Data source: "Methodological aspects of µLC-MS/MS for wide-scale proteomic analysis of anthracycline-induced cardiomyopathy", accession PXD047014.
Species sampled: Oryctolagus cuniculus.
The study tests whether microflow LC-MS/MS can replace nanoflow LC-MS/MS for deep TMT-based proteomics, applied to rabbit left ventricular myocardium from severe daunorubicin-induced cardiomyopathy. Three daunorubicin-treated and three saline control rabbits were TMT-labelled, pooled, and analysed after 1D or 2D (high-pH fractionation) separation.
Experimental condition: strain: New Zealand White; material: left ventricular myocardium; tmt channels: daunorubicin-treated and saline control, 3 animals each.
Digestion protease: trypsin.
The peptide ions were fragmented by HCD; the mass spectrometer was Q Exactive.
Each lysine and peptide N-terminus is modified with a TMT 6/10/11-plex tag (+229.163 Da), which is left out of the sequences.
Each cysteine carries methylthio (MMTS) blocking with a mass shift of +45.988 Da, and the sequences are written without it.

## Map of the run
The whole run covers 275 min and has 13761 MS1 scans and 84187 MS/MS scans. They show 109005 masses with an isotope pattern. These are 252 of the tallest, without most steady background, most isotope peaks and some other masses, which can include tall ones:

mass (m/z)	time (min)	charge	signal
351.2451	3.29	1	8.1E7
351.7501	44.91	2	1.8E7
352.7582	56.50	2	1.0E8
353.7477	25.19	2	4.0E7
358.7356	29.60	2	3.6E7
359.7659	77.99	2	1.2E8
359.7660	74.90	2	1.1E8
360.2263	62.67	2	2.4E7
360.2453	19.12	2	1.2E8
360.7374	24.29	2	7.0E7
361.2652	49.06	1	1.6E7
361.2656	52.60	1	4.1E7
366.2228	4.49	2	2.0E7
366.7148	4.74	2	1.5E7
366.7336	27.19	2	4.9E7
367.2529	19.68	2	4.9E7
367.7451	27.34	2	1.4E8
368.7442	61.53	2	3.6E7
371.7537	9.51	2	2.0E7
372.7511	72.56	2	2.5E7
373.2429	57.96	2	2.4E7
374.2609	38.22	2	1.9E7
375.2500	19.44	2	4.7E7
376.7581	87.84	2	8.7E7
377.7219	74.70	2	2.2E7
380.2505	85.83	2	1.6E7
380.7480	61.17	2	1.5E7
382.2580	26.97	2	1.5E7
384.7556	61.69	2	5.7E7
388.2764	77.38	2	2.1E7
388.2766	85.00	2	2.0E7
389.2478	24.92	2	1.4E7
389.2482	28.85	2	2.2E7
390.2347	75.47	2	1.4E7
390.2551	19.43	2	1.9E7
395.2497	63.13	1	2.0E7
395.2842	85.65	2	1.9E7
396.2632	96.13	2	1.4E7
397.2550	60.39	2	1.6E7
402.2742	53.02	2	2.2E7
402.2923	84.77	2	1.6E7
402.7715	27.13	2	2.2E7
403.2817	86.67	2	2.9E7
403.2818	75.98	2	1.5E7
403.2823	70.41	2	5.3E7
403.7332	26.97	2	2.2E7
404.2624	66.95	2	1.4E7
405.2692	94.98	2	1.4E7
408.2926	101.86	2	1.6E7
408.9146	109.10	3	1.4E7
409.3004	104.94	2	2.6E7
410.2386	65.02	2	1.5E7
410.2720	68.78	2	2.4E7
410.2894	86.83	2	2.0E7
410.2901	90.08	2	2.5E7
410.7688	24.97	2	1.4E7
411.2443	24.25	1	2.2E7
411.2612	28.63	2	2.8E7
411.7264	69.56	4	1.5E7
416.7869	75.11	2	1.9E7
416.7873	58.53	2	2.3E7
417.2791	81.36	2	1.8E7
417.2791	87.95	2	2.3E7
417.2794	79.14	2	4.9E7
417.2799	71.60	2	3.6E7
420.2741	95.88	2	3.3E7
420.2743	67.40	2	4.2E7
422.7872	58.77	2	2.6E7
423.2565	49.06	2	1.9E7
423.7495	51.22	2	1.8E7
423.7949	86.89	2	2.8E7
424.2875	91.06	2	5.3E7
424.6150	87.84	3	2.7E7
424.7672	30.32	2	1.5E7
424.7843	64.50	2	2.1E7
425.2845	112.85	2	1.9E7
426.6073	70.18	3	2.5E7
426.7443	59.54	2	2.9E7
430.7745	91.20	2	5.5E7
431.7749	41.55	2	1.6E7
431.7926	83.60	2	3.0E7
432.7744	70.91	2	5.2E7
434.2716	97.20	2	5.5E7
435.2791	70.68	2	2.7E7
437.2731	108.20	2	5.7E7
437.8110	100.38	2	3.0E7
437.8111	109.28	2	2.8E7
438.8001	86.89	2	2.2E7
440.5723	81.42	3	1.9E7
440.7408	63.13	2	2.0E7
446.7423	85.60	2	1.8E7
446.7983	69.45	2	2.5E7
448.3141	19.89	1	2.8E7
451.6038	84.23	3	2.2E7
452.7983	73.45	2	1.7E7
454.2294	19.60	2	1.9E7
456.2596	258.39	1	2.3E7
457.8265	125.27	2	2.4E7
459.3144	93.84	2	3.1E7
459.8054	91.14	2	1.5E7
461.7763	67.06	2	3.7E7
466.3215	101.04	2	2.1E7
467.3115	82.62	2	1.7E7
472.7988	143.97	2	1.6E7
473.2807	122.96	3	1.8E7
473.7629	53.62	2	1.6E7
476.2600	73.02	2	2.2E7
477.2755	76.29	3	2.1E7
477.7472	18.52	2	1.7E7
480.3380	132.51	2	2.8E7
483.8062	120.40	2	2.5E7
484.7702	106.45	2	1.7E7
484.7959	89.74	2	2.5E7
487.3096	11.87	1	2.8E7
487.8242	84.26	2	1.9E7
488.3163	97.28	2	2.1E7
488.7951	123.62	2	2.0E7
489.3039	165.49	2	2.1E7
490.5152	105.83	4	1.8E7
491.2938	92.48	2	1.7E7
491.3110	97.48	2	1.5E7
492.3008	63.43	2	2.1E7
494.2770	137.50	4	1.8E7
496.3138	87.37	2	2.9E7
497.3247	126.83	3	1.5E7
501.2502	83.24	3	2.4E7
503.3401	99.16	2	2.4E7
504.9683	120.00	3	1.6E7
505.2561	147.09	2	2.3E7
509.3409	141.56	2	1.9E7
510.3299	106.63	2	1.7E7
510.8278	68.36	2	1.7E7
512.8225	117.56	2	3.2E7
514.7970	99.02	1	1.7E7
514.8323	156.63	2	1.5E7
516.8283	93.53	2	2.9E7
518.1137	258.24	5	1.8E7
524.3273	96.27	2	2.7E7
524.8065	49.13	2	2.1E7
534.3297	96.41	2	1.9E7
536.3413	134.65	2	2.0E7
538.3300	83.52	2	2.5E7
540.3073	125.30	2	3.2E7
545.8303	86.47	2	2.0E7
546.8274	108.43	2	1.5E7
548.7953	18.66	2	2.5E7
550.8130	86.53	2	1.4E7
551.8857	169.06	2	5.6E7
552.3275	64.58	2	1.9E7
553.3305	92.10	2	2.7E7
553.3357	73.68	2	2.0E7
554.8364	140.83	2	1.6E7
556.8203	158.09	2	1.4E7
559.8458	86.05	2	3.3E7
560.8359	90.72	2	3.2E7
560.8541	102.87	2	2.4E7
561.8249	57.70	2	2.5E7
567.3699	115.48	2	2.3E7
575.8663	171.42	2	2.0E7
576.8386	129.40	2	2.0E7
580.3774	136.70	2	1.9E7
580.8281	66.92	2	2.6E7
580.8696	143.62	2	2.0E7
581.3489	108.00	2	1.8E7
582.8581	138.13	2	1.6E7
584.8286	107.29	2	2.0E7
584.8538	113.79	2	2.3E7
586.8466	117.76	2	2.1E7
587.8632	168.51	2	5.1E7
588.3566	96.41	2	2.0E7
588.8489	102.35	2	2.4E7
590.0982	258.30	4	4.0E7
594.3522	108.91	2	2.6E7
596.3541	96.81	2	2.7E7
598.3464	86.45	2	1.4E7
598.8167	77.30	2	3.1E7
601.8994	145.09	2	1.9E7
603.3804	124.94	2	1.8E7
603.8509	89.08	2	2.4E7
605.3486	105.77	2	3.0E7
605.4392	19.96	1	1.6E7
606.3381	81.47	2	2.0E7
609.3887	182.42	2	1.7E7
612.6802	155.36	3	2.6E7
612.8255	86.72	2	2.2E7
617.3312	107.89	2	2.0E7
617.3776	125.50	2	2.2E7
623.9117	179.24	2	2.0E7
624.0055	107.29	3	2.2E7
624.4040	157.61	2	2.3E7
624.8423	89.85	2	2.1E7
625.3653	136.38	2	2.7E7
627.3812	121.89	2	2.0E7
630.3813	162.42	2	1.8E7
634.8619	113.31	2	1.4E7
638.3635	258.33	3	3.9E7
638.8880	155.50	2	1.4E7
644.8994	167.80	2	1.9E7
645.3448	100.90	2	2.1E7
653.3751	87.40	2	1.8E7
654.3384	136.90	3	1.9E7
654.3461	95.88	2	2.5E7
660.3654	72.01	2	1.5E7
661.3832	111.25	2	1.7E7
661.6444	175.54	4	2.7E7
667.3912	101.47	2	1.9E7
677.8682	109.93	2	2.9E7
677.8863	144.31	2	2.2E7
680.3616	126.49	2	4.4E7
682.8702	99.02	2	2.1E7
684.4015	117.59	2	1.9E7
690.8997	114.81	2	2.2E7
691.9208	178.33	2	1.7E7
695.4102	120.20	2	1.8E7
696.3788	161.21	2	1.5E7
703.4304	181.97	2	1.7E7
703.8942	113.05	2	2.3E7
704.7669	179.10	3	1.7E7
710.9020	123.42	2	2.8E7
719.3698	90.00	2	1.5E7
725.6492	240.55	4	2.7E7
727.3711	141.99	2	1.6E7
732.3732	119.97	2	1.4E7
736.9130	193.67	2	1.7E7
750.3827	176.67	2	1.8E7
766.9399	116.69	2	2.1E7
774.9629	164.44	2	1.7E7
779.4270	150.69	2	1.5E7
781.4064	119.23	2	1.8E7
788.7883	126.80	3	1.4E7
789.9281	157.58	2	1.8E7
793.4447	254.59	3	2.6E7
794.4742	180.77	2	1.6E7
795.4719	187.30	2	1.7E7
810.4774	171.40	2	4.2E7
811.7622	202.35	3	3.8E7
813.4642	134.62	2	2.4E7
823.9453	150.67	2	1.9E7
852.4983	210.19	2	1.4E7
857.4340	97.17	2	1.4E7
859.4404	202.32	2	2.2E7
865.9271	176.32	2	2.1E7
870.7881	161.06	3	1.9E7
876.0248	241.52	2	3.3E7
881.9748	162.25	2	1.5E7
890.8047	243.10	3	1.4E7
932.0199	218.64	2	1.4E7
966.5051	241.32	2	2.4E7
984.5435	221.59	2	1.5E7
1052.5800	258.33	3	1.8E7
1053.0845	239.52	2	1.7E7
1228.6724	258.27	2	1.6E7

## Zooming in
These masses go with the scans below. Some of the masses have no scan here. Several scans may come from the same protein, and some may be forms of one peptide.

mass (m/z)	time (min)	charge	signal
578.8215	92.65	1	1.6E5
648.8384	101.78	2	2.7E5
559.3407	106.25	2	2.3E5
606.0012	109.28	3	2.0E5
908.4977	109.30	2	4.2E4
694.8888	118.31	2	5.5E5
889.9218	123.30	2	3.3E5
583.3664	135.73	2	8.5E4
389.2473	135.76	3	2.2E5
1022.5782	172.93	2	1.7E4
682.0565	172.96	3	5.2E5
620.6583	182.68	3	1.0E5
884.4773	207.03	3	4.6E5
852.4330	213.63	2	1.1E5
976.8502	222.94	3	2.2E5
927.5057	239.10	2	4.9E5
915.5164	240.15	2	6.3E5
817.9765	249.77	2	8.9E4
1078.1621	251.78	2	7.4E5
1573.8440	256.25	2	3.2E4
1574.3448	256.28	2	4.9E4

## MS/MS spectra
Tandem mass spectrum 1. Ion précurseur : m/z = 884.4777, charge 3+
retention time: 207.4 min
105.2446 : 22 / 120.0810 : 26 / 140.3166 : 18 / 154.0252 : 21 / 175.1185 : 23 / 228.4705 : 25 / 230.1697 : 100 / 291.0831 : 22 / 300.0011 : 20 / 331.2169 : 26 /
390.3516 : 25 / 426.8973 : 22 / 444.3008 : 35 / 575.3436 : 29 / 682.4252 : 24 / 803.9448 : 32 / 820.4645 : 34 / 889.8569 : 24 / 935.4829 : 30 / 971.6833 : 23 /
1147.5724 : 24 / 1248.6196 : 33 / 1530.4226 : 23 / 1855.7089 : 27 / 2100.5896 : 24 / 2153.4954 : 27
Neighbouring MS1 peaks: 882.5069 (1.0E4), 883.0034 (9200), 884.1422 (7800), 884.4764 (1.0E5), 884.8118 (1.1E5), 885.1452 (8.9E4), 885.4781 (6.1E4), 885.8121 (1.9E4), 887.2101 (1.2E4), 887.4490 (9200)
Best match: TLMLNEDKPTDDFSAVLQR
Probability correct: 90%
From: Sarcalumenin (SRL, P13666)
Fragment assignments: 120.0810: imm F | 175.1185: y1 | 230.1697: tag ion | 331.2169: b1 | 444.3008: b2 | 575.3436: b3 | 820.4645: y7 | 1248.6196: y11

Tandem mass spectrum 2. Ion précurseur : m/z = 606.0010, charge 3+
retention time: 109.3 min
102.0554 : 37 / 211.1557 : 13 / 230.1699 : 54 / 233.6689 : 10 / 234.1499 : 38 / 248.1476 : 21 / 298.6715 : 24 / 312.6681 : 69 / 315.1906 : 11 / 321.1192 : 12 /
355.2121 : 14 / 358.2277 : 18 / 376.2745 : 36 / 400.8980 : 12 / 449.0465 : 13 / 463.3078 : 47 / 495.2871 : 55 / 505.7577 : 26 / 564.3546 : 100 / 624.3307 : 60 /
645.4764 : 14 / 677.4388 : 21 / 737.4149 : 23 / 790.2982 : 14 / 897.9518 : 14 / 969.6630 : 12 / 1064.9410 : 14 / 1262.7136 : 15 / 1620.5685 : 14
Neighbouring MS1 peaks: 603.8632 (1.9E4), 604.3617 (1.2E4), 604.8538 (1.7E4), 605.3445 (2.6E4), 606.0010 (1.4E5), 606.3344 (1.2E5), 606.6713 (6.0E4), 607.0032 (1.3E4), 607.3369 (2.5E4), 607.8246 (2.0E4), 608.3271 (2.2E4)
Best match: QHEITDGEITSK
Probability correct: 99%
From: Sarcalumenin (SRL, P13666)
Fragment assignments: 102.0554: imm E | 230.1699: tag ion | 248.1476: b2++ | 312.6681: b3++ | 358.2277: b1 | 376.2745: y1 | 463.3078: y2 | 495.2871: b2 | 505.7577: b7++ | 564.3546: y3 | 624.3307: b3 | 677.4388: y4 | 737.4149: b4

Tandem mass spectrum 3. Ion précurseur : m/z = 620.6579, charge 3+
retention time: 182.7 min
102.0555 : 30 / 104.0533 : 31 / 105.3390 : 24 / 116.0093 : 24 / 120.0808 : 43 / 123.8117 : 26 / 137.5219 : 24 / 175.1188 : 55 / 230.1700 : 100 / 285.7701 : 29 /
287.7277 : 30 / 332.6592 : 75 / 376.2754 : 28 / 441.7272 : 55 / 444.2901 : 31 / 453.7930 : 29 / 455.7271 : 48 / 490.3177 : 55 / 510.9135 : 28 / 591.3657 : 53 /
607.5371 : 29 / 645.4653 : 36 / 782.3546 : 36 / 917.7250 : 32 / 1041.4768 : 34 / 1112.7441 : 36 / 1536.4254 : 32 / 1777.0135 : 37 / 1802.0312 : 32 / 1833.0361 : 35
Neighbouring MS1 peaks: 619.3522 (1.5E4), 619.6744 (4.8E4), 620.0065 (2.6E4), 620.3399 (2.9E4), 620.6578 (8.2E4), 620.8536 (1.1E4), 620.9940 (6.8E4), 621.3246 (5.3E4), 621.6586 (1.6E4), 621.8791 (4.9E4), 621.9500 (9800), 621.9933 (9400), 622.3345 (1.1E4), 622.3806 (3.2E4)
Best match: RCEFVMEVTNK
Probability correct: 99%
From: UTP--glucose-1-phosphate uridylyltransferase (UGP2, A0A5F9C4D8)
Fragment assignments: 102.0555: imm E | 104.0533: imm M | 120.0808: imm F | 230.1700: tag ion | 332.6592: b3++ | 376.2754: y1 | 455.7271: b5++ | 490.3177: y2 | 591.3657: y3

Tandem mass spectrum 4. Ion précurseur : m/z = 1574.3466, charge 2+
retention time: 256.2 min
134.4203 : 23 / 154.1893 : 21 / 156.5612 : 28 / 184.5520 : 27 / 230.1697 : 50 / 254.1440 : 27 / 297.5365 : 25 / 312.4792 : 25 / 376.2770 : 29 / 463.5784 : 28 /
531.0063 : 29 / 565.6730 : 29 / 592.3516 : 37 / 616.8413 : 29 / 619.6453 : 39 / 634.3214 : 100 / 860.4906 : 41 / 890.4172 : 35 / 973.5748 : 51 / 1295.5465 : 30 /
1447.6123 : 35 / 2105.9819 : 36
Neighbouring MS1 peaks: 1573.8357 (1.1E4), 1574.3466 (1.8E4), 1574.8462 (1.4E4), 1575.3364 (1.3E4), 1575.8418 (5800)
Best match: TTSDLLLVMSNLYSLNAGSLTMSEK via the M+1 peak
Probability correct: 60%
From: UTP--glucose-1-phosphate uridylyltransferase (UGP2, A0A5F9C4D8), if the peptide is right
Fragment assignments: 230.1697: tag ion | 376.2770: y1 | 592.3516: y3 | 634.3214: b4 | 860.4906: b6 | 973.5748: b7

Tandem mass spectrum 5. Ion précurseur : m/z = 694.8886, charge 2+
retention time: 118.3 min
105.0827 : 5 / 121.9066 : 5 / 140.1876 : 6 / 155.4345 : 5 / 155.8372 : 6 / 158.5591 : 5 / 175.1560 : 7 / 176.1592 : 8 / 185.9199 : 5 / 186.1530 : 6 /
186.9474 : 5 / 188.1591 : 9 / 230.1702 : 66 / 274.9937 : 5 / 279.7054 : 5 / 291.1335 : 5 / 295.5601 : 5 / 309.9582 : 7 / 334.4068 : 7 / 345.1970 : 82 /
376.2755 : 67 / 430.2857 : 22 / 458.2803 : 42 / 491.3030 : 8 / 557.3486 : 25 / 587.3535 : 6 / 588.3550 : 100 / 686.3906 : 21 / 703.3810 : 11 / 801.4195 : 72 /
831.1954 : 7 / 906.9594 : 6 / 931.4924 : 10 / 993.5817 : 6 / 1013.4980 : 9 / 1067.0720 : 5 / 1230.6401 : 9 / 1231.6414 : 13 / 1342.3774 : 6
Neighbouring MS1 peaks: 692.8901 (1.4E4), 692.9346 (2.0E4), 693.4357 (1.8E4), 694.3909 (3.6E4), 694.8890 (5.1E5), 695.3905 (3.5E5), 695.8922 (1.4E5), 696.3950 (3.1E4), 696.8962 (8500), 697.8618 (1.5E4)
Best match: DIVEDPDK
Probability correct: 99%
From: Sarcalumenin (SRL, P13666)
Fragment assignments: 230.1702: tag ion | 345.1970: b1 | 376.2755: y1 | 430.2857: a2 | 458.2803: b2 | 491.3030: y2 | 557.3486: b3 | 588.3550: y3 | 686.3906: b4 | 703.3810: y4 | 801.4195: b5 | 931.4924: y6 | 1013.4980: b7

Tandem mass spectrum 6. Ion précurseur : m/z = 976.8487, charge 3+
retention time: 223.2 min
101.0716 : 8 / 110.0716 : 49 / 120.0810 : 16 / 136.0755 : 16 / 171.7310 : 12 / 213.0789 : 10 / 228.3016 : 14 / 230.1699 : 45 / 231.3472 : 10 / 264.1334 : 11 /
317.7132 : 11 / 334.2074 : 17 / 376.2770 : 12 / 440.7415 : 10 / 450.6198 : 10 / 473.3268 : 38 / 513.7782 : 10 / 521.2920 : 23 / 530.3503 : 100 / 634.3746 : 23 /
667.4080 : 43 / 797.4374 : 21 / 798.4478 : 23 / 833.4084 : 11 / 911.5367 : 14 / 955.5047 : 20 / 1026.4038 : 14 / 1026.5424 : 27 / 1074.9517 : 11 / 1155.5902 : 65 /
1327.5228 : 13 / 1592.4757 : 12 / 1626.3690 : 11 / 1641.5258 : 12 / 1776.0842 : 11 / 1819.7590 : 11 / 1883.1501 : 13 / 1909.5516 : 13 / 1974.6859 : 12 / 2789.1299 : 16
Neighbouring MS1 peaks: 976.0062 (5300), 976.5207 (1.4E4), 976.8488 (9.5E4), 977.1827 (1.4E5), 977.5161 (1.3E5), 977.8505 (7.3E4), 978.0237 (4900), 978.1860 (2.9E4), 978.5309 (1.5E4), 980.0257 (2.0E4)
Best match: YQLYTGAEPTTSEFTVLMHGPK
Probability correct: 99%
From: Sarcalumenin (SRL, P13666)
Fragment assignments: 101.0716: imm Q | 110.0716: imm H | 120.0810: imm F | 136.0755: imm Y | 230.1699: tag ion | 334.2074: y4++ | 376.2770: y1 | 473.3268: y2 | 521.2920: b2 | 530.3503: y3 | 634.3746: b3 | 667.4080: y4 | 797.4374: b4 | 798.4478: y5 | 911.5367: y6 | 955.5047: b6 | 1026.5424: b7 | 1155.5902: b8

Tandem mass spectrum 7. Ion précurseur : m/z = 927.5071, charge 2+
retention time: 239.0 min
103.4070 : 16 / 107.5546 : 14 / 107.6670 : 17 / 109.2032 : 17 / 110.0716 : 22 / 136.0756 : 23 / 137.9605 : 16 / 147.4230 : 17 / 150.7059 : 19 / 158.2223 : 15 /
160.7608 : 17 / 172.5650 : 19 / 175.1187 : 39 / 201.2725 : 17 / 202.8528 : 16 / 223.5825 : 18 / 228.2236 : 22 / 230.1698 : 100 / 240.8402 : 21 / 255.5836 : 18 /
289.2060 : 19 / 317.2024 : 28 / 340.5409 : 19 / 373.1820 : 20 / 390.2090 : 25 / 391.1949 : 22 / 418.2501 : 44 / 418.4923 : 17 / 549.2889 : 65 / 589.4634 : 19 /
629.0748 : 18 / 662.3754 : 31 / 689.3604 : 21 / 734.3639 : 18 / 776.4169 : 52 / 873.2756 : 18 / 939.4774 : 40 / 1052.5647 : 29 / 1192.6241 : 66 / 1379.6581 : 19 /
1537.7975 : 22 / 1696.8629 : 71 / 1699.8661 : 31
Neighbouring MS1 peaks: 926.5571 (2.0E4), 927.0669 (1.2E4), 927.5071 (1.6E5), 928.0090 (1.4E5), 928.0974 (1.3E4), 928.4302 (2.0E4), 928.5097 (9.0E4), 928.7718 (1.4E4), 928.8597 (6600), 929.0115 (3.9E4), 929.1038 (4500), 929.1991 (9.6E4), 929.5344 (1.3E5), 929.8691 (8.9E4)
Best match: STMINYLLGLENTR
Probability correct: 99%
From: Sarcalumenin (SRL, P13666)
Fragment assignments: 136.0756: imm Y | 175.1187: y1 | 230.1698: tag ion | 289.2060: a1 | 317.2024: b1 | 373.1820: y3-NH3 | 390.2090: y3 | 391.1949: INY internal | 418.2501: b2 | 549.2889: b3 | 662.3754: b4 | 689.3604: y6 | 776.4169: b5 | 939.4774: b6 | 1052.5647: b7 | 1192.6241: y10 | 1537.7975: y13

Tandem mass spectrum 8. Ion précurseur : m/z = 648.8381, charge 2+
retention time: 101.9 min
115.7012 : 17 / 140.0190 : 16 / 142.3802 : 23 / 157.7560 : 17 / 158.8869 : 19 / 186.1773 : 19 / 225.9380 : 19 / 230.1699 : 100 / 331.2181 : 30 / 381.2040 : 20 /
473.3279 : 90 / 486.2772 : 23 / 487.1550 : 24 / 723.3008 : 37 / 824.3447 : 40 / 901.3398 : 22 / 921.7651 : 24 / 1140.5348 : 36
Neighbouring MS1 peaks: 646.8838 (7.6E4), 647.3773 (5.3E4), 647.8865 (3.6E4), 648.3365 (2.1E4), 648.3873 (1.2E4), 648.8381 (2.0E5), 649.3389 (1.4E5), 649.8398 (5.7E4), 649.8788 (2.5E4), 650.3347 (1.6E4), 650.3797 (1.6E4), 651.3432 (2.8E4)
Best match: TGCGETPK
Probability correct: 90%
From: Sarcalumenin (SRL, P13666)
Fragment assignments: 230.1699: tag ion | 331.2181: b1 | 473.3279: y2 | 723.3008: b5 | 824.3447: b6

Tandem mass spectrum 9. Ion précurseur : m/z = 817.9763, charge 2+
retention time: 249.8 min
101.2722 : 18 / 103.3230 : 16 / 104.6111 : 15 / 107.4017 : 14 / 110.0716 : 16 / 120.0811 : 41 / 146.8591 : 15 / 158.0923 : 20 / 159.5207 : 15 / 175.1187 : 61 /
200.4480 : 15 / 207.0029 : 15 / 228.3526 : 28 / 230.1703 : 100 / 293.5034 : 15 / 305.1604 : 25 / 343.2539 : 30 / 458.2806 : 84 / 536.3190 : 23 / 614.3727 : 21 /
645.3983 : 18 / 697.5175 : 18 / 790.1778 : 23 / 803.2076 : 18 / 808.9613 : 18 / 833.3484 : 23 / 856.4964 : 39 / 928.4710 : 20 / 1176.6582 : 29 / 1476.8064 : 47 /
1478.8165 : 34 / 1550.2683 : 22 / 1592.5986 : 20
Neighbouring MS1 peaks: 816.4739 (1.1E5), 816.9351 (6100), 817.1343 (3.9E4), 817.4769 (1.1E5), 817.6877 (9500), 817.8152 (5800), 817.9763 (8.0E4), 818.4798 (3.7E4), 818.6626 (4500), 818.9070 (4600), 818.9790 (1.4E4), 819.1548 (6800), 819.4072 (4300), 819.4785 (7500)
Best match: LDVGLELETLFR via the M+1 peak
Probability correct: 99%
From: Sarcalumenin (SRL, P13666)
Fragment assignments: 120.0811: imm F | 158.0923: y1-NH3 | 175.1187: y1 | 230.1703: tag ion | 305.1604: y2-NH3 | 343.2539: b1 | 458.2806: b2 | 536.3190: y4 | 614.3727: b4 | 808.9613: prec-NH3++ | 856.4964: b6 | 1176.6582: y10

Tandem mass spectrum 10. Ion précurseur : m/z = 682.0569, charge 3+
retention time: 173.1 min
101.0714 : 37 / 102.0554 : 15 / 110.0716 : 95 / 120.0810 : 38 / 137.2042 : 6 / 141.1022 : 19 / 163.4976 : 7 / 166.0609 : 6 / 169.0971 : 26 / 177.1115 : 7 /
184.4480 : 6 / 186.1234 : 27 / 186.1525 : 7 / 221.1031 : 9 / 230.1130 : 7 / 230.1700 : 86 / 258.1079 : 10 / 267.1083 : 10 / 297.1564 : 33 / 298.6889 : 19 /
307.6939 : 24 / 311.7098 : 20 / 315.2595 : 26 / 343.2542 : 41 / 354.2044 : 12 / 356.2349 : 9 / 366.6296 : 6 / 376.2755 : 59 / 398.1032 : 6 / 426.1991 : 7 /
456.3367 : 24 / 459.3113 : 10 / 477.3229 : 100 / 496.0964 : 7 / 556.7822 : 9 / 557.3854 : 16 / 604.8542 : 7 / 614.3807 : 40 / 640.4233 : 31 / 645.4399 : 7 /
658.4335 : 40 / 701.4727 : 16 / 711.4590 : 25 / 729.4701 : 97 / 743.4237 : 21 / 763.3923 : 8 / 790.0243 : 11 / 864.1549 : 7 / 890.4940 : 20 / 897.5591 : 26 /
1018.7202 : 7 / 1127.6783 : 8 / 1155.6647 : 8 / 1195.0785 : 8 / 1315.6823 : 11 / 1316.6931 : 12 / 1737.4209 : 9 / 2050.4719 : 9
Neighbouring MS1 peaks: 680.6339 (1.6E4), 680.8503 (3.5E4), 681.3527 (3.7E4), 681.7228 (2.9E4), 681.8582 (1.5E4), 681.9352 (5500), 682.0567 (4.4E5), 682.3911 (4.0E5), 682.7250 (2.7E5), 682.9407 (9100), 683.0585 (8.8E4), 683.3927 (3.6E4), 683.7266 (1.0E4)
Best match: ILTTAPAQEFEHTK
Probability correct: 99%
From: UTP--glucose-1-phosphate uridylyltransferase (UGP2, A0A5F9C4D8)
Fragment assignments: 101.0714: imm Q | 102.0554: imm E | 110.0716: imm H | 120.0810: imm F | 141.1022: AP-CO internal | 169.0971: AP internal | 230.1130: QE-CO internal | 230.1700: tag ion | 258.1079: QE internal | 267.1083: EH internal | 297.1564: PAQ internal | 298.6889: y3-H2O++ | 307.6939: y3++ | 315.2595: a1 | 343.2542: b1 | 376.2755: y1 | 426.1991: PAQE internal | 456.3367: b2 | 459.3113: y2-H2O | 477.3229: y2 | 557.3854: b3 | 614.3807: y3 | 640.4233: b4-H2O | 658.4335: b4 | 701.4727: a5 | 711.4590: b5-H2O | 729.4701: b5 | 743.4237: y4 | 890.4940: y5 | 897.5591: b7 | 1315.6823: y9 | 1316.6931: y9 13C

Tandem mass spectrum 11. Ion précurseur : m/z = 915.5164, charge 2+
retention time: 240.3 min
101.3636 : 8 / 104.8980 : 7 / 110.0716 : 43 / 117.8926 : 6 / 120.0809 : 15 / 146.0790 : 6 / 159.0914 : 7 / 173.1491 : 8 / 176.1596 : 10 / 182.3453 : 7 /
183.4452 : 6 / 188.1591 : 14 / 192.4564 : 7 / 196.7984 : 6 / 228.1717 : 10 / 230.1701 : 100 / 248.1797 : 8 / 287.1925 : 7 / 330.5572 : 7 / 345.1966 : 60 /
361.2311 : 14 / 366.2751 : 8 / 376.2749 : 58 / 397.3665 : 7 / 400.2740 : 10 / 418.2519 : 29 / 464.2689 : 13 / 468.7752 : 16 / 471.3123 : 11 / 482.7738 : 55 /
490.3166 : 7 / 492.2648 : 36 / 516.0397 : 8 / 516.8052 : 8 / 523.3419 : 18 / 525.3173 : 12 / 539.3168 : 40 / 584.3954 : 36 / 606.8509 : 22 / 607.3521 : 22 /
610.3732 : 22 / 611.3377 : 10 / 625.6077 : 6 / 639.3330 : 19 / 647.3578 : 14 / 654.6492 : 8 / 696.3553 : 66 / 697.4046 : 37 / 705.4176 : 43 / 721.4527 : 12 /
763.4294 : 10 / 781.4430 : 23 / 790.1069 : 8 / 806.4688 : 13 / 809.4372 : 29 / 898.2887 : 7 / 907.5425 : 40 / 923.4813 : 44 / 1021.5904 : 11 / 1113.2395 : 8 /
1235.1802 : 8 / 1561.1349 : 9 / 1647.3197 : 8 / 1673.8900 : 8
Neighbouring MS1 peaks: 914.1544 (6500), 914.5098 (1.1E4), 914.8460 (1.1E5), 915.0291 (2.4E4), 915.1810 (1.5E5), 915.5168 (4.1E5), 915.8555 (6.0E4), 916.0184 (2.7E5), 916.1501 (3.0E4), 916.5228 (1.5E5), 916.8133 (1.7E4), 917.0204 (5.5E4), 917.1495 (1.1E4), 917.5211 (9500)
Best match: DFFGINPISSFK
Probability correct: 99%
From: Sarcalumenin (SRL, P13666)
Fragment assignments: 120.0809: imm F | 230.1701: tag ion | 345.1966: b1 | 376.2749: y1 | 464.2689: a2 | 492.2648: b2 | 523.3419: y2 | 610.3732: y3 | 611.3377: a3 | 639.3330: b3 | 696.3553: b4 | 697.4046: y4 | 781.4430: a5 | 809.4372: b5 | 907.5425: y6 | 923.4813: b6 | 1021.5904: y7

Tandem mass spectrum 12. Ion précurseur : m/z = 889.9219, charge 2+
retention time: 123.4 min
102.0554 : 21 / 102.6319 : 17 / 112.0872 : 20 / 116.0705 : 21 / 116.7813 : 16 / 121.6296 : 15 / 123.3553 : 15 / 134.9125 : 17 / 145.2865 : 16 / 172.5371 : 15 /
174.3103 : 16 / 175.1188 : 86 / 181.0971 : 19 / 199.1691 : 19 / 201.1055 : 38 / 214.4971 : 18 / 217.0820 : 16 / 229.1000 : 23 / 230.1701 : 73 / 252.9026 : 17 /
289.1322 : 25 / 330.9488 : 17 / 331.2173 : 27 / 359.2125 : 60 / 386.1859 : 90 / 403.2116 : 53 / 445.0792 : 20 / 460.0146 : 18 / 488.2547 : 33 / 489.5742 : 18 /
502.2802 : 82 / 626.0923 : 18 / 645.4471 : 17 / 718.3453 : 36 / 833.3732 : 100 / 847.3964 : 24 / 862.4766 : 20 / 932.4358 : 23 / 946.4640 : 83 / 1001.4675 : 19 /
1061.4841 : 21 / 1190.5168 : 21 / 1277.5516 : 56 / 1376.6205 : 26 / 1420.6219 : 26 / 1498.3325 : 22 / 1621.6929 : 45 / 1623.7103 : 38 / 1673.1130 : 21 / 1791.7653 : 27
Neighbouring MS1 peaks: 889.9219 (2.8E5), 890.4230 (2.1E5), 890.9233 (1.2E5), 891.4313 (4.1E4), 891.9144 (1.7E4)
Best match: EETEDVSEEVPMR
Probability correct: 99%
From: Sarcalumenin (SRL, P13666)
Fragment assignments: 102.0554: imm E | 112.0872: imm R-NH3 | 175.1188: y1 | 201.1055: PM-CO internal | 217.0820: SE internal | 229.1000: PM internal | 230.1701: tag ion | 289.1322: y2-NH3 | 331.2173: a1 | 359.2125: b1 | 386.1859: y3-NH3 | 403.2116: y3 | 488.2547: b2 | 502.2802: y4 | 718.3453: b4 | 833.3732: b5 | 847.3964: y7 | 932.4358: b6 | 946.4640: y8 | 1001.4675: b7-H2O | 1061.4841: y9 | 1277.5516: b9 | 1376.6205: b10 | 1420.6219: y12

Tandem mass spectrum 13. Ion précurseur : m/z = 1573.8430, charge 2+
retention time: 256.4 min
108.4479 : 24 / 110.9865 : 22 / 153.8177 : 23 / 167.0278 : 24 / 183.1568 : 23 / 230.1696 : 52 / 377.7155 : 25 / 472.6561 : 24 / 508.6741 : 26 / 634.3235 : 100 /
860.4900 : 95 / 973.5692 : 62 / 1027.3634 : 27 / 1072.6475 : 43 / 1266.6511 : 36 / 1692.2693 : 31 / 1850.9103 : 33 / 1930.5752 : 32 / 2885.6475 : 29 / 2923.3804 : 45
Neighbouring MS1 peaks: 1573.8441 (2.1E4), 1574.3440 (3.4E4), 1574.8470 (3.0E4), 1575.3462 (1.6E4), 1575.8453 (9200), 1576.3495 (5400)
Best match: TTSDLLLVMSNLYSLNAGSLTMSEK
Probability correct: 60%
From: UTP--glucose-1-phosphate uridylyltransferase (UGP2, A0A5F9C4D8), if the peptide is right
Fragment assignments: 230.1696: tag ion | 634.3235: b4 | 860.4900: b6 | 973.5692: b7 | 1072.6475: b8 | 1266.6511: y10

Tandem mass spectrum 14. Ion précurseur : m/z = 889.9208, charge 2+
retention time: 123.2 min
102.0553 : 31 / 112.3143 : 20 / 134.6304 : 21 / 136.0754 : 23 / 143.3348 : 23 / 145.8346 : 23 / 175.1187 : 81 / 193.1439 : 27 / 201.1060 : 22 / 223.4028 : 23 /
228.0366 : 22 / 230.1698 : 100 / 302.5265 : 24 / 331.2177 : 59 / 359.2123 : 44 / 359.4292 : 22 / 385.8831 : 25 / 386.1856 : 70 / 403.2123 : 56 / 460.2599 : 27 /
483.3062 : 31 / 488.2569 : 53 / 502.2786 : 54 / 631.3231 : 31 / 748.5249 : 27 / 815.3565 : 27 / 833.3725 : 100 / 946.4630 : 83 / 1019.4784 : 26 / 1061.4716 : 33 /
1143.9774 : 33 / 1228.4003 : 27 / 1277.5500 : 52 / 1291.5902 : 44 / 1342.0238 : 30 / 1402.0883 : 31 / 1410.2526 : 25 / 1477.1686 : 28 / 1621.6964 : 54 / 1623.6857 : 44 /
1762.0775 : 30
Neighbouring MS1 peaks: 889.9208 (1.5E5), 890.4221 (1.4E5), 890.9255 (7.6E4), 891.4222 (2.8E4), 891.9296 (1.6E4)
The same precursor as scan 12 and at about the same time. Shared peaks include scan 12's b1, b2, b5, b9, y1, y3, y4 and y8.
Best match: EETEDVSEEVPMR
Probability correct: 99%
From: Sarcalumenin (SRL, P13666)
Fragment assignments: 102.0553: imm E | 175.1187: y1 | 230.1698: tag ion | 331.2177: a1 | 359.2123: b1 | 386.1856: y3-NH3 | 403.2123: y3 | 460.2599: a2 | 488.2569: b2 | 502.2786: y4 | 631.3231: y5 | 815.3565: b5-H2O | 833.3725: b5 | 946.4630: y8 | 1019.4784: b7 | 1277.5500: b9 | 1291.5902: y11

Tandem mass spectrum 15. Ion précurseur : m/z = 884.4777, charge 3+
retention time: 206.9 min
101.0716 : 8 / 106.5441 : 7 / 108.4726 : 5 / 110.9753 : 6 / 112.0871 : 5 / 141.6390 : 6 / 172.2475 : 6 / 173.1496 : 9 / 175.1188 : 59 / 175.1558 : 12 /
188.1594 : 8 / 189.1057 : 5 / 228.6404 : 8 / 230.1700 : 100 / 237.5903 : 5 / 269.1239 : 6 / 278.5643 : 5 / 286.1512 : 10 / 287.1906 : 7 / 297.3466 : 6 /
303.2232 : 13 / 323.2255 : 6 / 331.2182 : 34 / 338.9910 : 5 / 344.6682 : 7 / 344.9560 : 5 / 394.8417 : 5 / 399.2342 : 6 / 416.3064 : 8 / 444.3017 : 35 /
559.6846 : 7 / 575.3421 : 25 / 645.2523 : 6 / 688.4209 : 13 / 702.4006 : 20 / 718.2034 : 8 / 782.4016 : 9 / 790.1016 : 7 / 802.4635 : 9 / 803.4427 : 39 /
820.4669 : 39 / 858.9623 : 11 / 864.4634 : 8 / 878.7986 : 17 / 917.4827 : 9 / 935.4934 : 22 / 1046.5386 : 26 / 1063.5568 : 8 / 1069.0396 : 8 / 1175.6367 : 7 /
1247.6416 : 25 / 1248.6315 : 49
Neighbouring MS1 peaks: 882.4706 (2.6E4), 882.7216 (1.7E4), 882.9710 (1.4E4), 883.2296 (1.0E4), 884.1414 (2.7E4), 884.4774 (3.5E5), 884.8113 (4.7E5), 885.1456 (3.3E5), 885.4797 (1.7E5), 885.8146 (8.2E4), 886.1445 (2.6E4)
The same precursor as scan 1 and at about the same time. Recurring here: that scan's b1, b2, b3, y1, y7 and y11.
Best match: TLMLNEDKPTDDFSAVLQR
Probability correct: 99%
From: Sarcalumenin (SRL, P13666)
Fragment assignments: 101.0716: imm Q | 112.0871: imm R-NH3 | 175.1188: y1 | 230.1700: tag ion | 286.1512: y2-NH3 | 303.2232: a1 | 331.2182: b1 | 399.2342: y3-NH3 | 416.3064: a2 | 444.3017: b2 | 575.3421: b3 | 688.4209: b4 | 702.4006: b8++ | 802.4635: b5 | 803.4427: y12++ | 820.4669: y7 | 858.9623: b11++ | 878.7986: prec-NH3+++ | 917.4827: y8-H2O | 935.4934: y8 | 1046.5386: b7 | 1069.0396: b15++ | 1248.6315: y11

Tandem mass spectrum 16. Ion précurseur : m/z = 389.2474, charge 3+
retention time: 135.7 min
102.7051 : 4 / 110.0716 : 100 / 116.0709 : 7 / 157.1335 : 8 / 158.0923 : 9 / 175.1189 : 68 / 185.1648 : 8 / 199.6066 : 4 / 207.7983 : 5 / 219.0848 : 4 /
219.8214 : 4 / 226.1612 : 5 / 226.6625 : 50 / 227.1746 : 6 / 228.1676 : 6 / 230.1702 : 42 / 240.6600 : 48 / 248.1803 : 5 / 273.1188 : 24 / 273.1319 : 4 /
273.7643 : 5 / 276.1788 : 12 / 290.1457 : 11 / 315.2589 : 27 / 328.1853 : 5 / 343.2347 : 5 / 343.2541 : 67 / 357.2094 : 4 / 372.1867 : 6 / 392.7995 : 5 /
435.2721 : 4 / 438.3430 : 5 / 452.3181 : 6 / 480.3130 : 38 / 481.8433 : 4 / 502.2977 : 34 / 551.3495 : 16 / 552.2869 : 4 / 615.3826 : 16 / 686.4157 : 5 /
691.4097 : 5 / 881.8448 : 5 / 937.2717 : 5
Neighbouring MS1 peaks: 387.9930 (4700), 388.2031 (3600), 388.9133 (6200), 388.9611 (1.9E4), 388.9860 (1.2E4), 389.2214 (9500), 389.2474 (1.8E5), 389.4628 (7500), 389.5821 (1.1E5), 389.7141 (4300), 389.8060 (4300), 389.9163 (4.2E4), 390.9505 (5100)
Best match: IHALLVDR
Probability correct: 99%
From: Sarcalumenin (SRL, P13666)
Fragment assignments: 110.0716: imm H | 158.0923: y1-NH3 | 175.1189: y1 | 227.1746: LL internal | 230.1702: tag ion | 240.6600: b2++ | 273.1188: y2-NH3 | 276.1788: b3++ | 290.1457: y2 | 315.2589: a1 | 328.1853: LVD internal | 343.2541: b1 | 372.1867: y3-NH3 | 435.2721: HALL internal | 452.3181: a2 | 480.3130: b2 | 502.2977: y4 | 551.3495: b3 | 615.3826: y5 | 686.4157: y6

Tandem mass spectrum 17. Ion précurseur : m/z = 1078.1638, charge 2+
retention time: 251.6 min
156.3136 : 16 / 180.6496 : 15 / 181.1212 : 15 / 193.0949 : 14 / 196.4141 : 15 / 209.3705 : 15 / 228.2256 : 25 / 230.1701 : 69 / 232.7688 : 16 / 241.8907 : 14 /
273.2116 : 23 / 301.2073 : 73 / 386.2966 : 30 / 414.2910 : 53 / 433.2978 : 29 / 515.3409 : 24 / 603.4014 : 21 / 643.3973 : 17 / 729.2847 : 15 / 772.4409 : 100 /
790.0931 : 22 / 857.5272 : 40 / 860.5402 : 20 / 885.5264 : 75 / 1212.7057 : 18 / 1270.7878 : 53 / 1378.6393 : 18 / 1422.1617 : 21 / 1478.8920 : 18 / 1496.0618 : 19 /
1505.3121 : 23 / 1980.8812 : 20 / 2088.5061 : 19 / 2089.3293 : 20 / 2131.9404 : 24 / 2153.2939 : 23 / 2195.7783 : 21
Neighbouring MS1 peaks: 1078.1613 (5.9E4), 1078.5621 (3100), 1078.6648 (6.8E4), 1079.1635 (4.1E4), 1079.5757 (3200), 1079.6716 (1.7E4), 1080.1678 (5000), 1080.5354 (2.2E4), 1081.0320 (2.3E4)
Best match: AITQELPSLLGSLGLGK
Probability correct: 99%
From: Sarcalumenin (SRL, P13666)
Fragment assignments: 230.1701: tag ion | 273.2116: a1 | 301.2073: b1 | 386.2966: a2 | 414.2910: b2 | 433.2978: y2 | 515.3409: b3 | 603.4014: y4 | 643.3973: b4 | 772.4409: b5 | 857.5272: a6 | 860.5402: y7 | 885.5264: b6 | 1270.7878: y11

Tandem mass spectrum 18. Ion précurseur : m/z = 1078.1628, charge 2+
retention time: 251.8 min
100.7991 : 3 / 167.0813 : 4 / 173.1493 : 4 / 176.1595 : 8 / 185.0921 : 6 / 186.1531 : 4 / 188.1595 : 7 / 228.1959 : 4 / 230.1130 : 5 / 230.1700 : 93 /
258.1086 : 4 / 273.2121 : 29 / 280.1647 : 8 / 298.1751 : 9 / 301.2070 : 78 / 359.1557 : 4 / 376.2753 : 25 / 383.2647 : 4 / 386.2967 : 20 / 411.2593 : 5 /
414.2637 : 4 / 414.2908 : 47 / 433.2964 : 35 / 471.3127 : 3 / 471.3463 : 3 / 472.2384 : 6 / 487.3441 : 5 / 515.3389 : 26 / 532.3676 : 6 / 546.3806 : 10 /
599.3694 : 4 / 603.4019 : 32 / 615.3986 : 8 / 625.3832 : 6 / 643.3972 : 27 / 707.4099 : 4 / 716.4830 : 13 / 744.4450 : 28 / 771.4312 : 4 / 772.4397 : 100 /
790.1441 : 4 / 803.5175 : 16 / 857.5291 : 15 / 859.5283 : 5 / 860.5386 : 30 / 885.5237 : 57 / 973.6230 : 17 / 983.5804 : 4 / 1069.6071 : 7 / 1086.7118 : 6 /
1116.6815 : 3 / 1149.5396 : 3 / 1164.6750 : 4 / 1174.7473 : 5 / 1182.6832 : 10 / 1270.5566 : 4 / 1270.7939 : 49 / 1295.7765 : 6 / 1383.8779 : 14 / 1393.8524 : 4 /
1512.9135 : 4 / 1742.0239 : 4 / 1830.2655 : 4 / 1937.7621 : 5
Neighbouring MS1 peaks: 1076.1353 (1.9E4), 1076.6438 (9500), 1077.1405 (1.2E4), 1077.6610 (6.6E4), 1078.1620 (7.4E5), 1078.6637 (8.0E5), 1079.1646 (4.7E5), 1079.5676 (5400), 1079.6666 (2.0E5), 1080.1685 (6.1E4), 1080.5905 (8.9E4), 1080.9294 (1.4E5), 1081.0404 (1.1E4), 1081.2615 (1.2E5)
Same precursor as scan 17 and at about the same time. Shared peaks include scan 17's b3, b4, b5, b6, y2, y4, y7 and y11.
Best match: AITQELPSLLGSLGLGK
Probability correct: 99%
From: Sarcalumenin (SRL, P13666)
Fragment assignments: 167.0813: PS-H2O internal | 185.0921: PS internal | 230.1130: TQ internal | 230.1700: tag ion | 258.1086: QE internal | 273.2121: a1 | 280.1647: LPS-H2O internal | 298.1751: LPS internal | 301.2070: b1 | 359.1557: TQE internal | 376.2753: y1 | 386.2967: a2 | 411.2593: LPSL internal | 414.2908: b2 | 433.2964: y2 | 472.2384: ITQE internal | 487.3441: a3 | 515.3389: b3 | 546.3806: y3 | 603.4019: y4 | 615.3986: a4 | 625.3832: b4-H2O | 643.3972: b4 | 716.4830: y5 | 744.4450: a5 | 772.4397: b5 | 803.5175: y6 | 857.5291: a6 | 860.5386: y7 | 885.5237: b6 | 973.6230: y8 | 1069.6071: b8 | 1086.7118: y9 | 1164.6750: b9-H2O | 1182.6832: b9 | 1270.7939: y11 | 1295.7765: b10 | 1383.8779: y12 | 1512.9135: y13 | 1742.0239: y15

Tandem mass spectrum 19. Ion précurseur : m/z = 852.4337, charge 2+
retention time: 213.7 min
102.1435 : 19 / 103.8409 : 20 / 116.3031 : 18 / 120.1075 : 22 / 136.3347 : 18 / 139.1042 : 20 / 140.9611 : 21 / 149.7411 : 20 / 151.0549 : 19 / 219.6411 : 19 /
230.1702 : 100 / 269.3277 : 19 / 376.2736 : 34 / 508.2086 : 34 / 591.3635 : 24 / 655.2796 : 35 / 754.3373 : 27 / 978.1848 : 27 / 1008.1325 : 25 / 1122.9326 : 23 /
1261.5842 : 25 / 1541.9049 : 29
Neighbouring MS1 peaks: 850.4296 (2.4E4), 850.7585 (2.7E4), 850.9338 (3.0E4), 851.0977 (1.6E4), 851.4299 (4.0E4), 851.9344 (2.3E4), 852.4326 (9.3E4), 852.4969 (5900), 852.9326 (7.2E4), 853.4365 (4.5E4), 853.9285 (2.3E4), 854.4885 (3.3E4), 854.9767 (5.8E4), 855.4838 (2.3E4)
Best match: CEFVMEVTNK
Probability correct: 99%
From: UTP--glucose-1-phosphate uridylyltransferase (UGP2, A0A5F9C4D8)
Fragment assignments: 230.1702: tag ion | 376.2736: y1 | 508.2086: b2 | 591.3635: y3 | 655.2796: b3 | 754.3373: b4

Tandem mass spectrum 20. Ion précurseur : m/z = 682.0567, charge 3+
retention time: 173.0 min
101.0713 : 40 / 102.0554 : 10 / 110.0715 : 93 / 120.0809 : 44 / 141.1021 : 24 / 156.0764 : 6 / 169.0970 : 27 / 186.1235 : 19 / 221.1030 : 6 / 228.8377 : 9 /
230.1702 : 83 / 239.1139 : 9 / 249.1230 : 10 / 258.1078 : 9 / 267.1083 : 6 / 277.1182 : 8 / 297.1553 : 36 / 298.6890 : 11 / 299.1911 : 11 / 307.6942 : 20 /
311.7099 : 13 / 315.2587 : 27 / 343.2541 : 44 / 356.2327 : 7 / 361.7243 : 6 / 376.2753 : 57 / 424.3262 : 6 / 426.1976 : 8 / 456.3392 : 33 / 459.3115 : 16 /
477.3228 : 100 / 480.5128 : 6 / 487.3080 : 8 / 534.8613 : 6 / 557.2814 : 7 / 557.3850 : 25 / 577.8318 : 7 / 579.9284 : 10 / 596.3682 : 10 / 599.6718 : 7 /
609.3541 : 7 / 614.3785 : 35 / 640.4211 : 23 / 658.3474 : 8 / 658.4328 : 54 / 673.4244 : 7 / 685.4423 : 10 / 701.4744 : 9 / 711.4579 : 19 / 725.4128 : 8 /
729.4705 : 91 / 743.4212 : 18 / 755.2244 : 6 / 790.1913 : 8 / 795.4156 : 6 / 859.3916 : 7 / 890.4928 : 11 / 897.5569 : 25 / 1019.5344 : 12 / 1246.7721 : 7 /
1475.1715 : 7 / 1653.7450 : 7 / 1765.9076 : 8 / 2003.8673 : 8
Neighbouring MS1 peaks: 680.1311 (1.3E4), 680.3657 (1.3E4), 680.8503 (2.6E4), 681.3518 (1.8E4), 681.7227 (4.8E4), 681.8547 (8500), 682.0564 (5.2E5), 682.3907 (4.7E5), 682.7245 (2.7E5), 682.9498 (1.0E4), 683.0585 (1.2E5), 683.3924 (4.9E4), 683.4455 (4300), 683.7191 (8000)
Same precursor as scan 10 and at about the same time. The peaks in common include that scan's b5, b7, y1, y2, y3, y3++, y4 and y5.
Best match: ILTTAPAQEFEHTK
Probability correct: 99%
From: UTP--glucose-1-phosphate uridylyltransferase (UGP2, A0A5F9C4D8)
Fragment assignments: 101.0713: imm Q | 102.0554: imm E | 110.0715: imm H | 120.0809: imm F | 141.1021: AP-CO internal | 169.0970: AP internal | 221.1030: HT-H2O internal | 230.1702: tag ion | 239.1139: HT internal | 249.1230: EF-CO internal | 258.1078: QE internal | 267.1083: EH internal | 277.1182: EF internal | 297.1553: PAQ internal | 298.6890: y3-H2O++ | 307.6942: y3++ | 315.2587: a1 | 343.2541: b1 | 376.2753: y1 | 426.1976: PAQE internal | 456.3392: b2 | 459.3115: y2-H2O | 477.3228: y2 | 557.3850: b3 | 596.3682: y3-H2O | 614.3785: y3 | 640.4211: b4-H2O | 658.3474: y9++ | 658.4328: b4 | 701.4744: a5 | 711.4579: b5-H2O | 725.4128: y4-H2O | 729.4705: b5 | 743.4212: y4 | 890.4928: y5 | 897.5569: b7 | 1019.5344: y6

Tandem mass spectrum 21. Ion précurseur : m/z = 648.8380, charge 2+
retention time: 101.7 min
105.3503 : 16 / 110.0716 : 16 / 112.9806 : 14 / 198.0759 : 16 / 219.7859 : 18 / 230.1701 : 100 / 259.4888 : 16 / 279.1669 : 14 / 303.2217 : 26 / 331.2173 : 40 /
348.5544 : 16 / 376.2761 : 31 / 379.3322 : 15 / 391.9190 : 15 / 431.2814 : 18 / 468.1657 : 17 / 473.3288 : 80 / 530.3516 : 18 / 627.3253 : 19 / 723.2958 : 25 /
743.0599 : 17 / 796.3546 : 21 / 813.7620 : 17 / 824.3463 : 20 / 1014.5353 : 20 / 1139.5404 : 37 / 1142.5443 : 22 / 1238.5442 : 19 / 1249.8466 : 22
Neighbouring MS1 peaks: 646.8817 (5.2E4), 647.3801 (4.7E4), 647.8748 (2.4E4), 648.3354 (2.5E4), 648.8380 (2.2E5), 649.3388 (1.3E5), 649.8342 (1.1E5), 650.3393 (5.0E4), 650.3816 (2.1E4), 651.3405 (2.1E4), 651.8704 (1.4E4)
The same precursor as scan 8 and at about the same time. Shared peaks include that scan's b1, b5, b6 and y2.
Best match: TGCGETPK
Probability correct: 98%
From: Sarcalumenin (SRL, P13666)
Fragment assignments: 230.1701: tag ion | 303.2217: a1 | 331.2173: b1 | 376.2761: y1 | 473.3288: y2 | 723.2958: b5 | 796.3546: a6 | 824.3463: b6

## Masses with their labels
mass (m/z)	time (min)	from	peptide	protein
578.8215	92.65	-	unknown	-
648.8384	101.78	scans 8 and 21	TGCGETPK	SRL
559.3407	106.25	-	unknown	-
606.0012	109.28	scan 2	QHEITDGEITSK	SRL
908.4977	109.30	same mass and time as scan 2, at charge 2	QHEITDGEITSK	SRL
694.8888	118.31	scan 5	DIVEDPDK	SRL
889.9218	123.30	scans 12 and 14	EETEDVSEEVPMR	SRL
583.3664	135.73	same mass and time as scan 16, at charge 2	IHALLVDR	SRL
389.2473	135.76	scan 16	IHALLVDR	SRL
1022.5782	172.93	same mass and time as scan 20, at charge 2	ILTTAPAQEFEHTK	UGP2
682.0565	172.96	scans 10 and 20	ILTTAPAQEFEHTK	UGP2
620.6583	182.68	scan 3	RCEFVMEVTNK	UGP2
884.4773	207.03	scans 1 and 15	TLMLNEDKPTDDFSAVLQR	SRL
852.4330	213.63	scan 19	CEFVMEVTNK	UGP2
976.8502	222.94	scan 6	YQLYTGAEPTTSEFTVLMHGPK	SRL
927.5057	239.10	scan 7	STMINYLLGLENTR	SRL
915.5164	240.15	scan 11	DFFGINPISSFK	SRL
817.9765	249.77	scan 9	LDVGLELETLFR via the M+1 peak	SRL
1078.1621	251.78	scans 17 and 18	AITQELPSLLGSLGLGK	SRL
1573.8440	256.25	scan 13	TTSDLLLVMSNLYSLNAGSLTMSEK (uncertain)	UGP2, if the peptide is right
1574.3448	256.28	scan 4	TTSDLLLVMSNLYSLNAGSLTMSEK via the M+1 peak (uncertain)	UGP2, if the peptide is right

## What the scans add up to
- Scans 1, 2, 5, 6, 7, 8, 9, 11, 12, 14, 15, 16, 17, 18 and 21: 11 peptides of Sarcalumenin (SRL, P13666). These scans cover residues 20-32, 40-58, 81-92, 106-141, 229-240, 341-348, 369-376, 402-413, 433-449 and 459-466 of its 472 residues.
- Scans 3, 10, 19 and 20: 3 peptides of UTP--glucose-1-phosphate uridylyltransferase (UGP2, A0A5F9C4D8). These scans cover residues 39-52 and 275-285 of its 513 residues. Scans 4 and 13 may belong here too.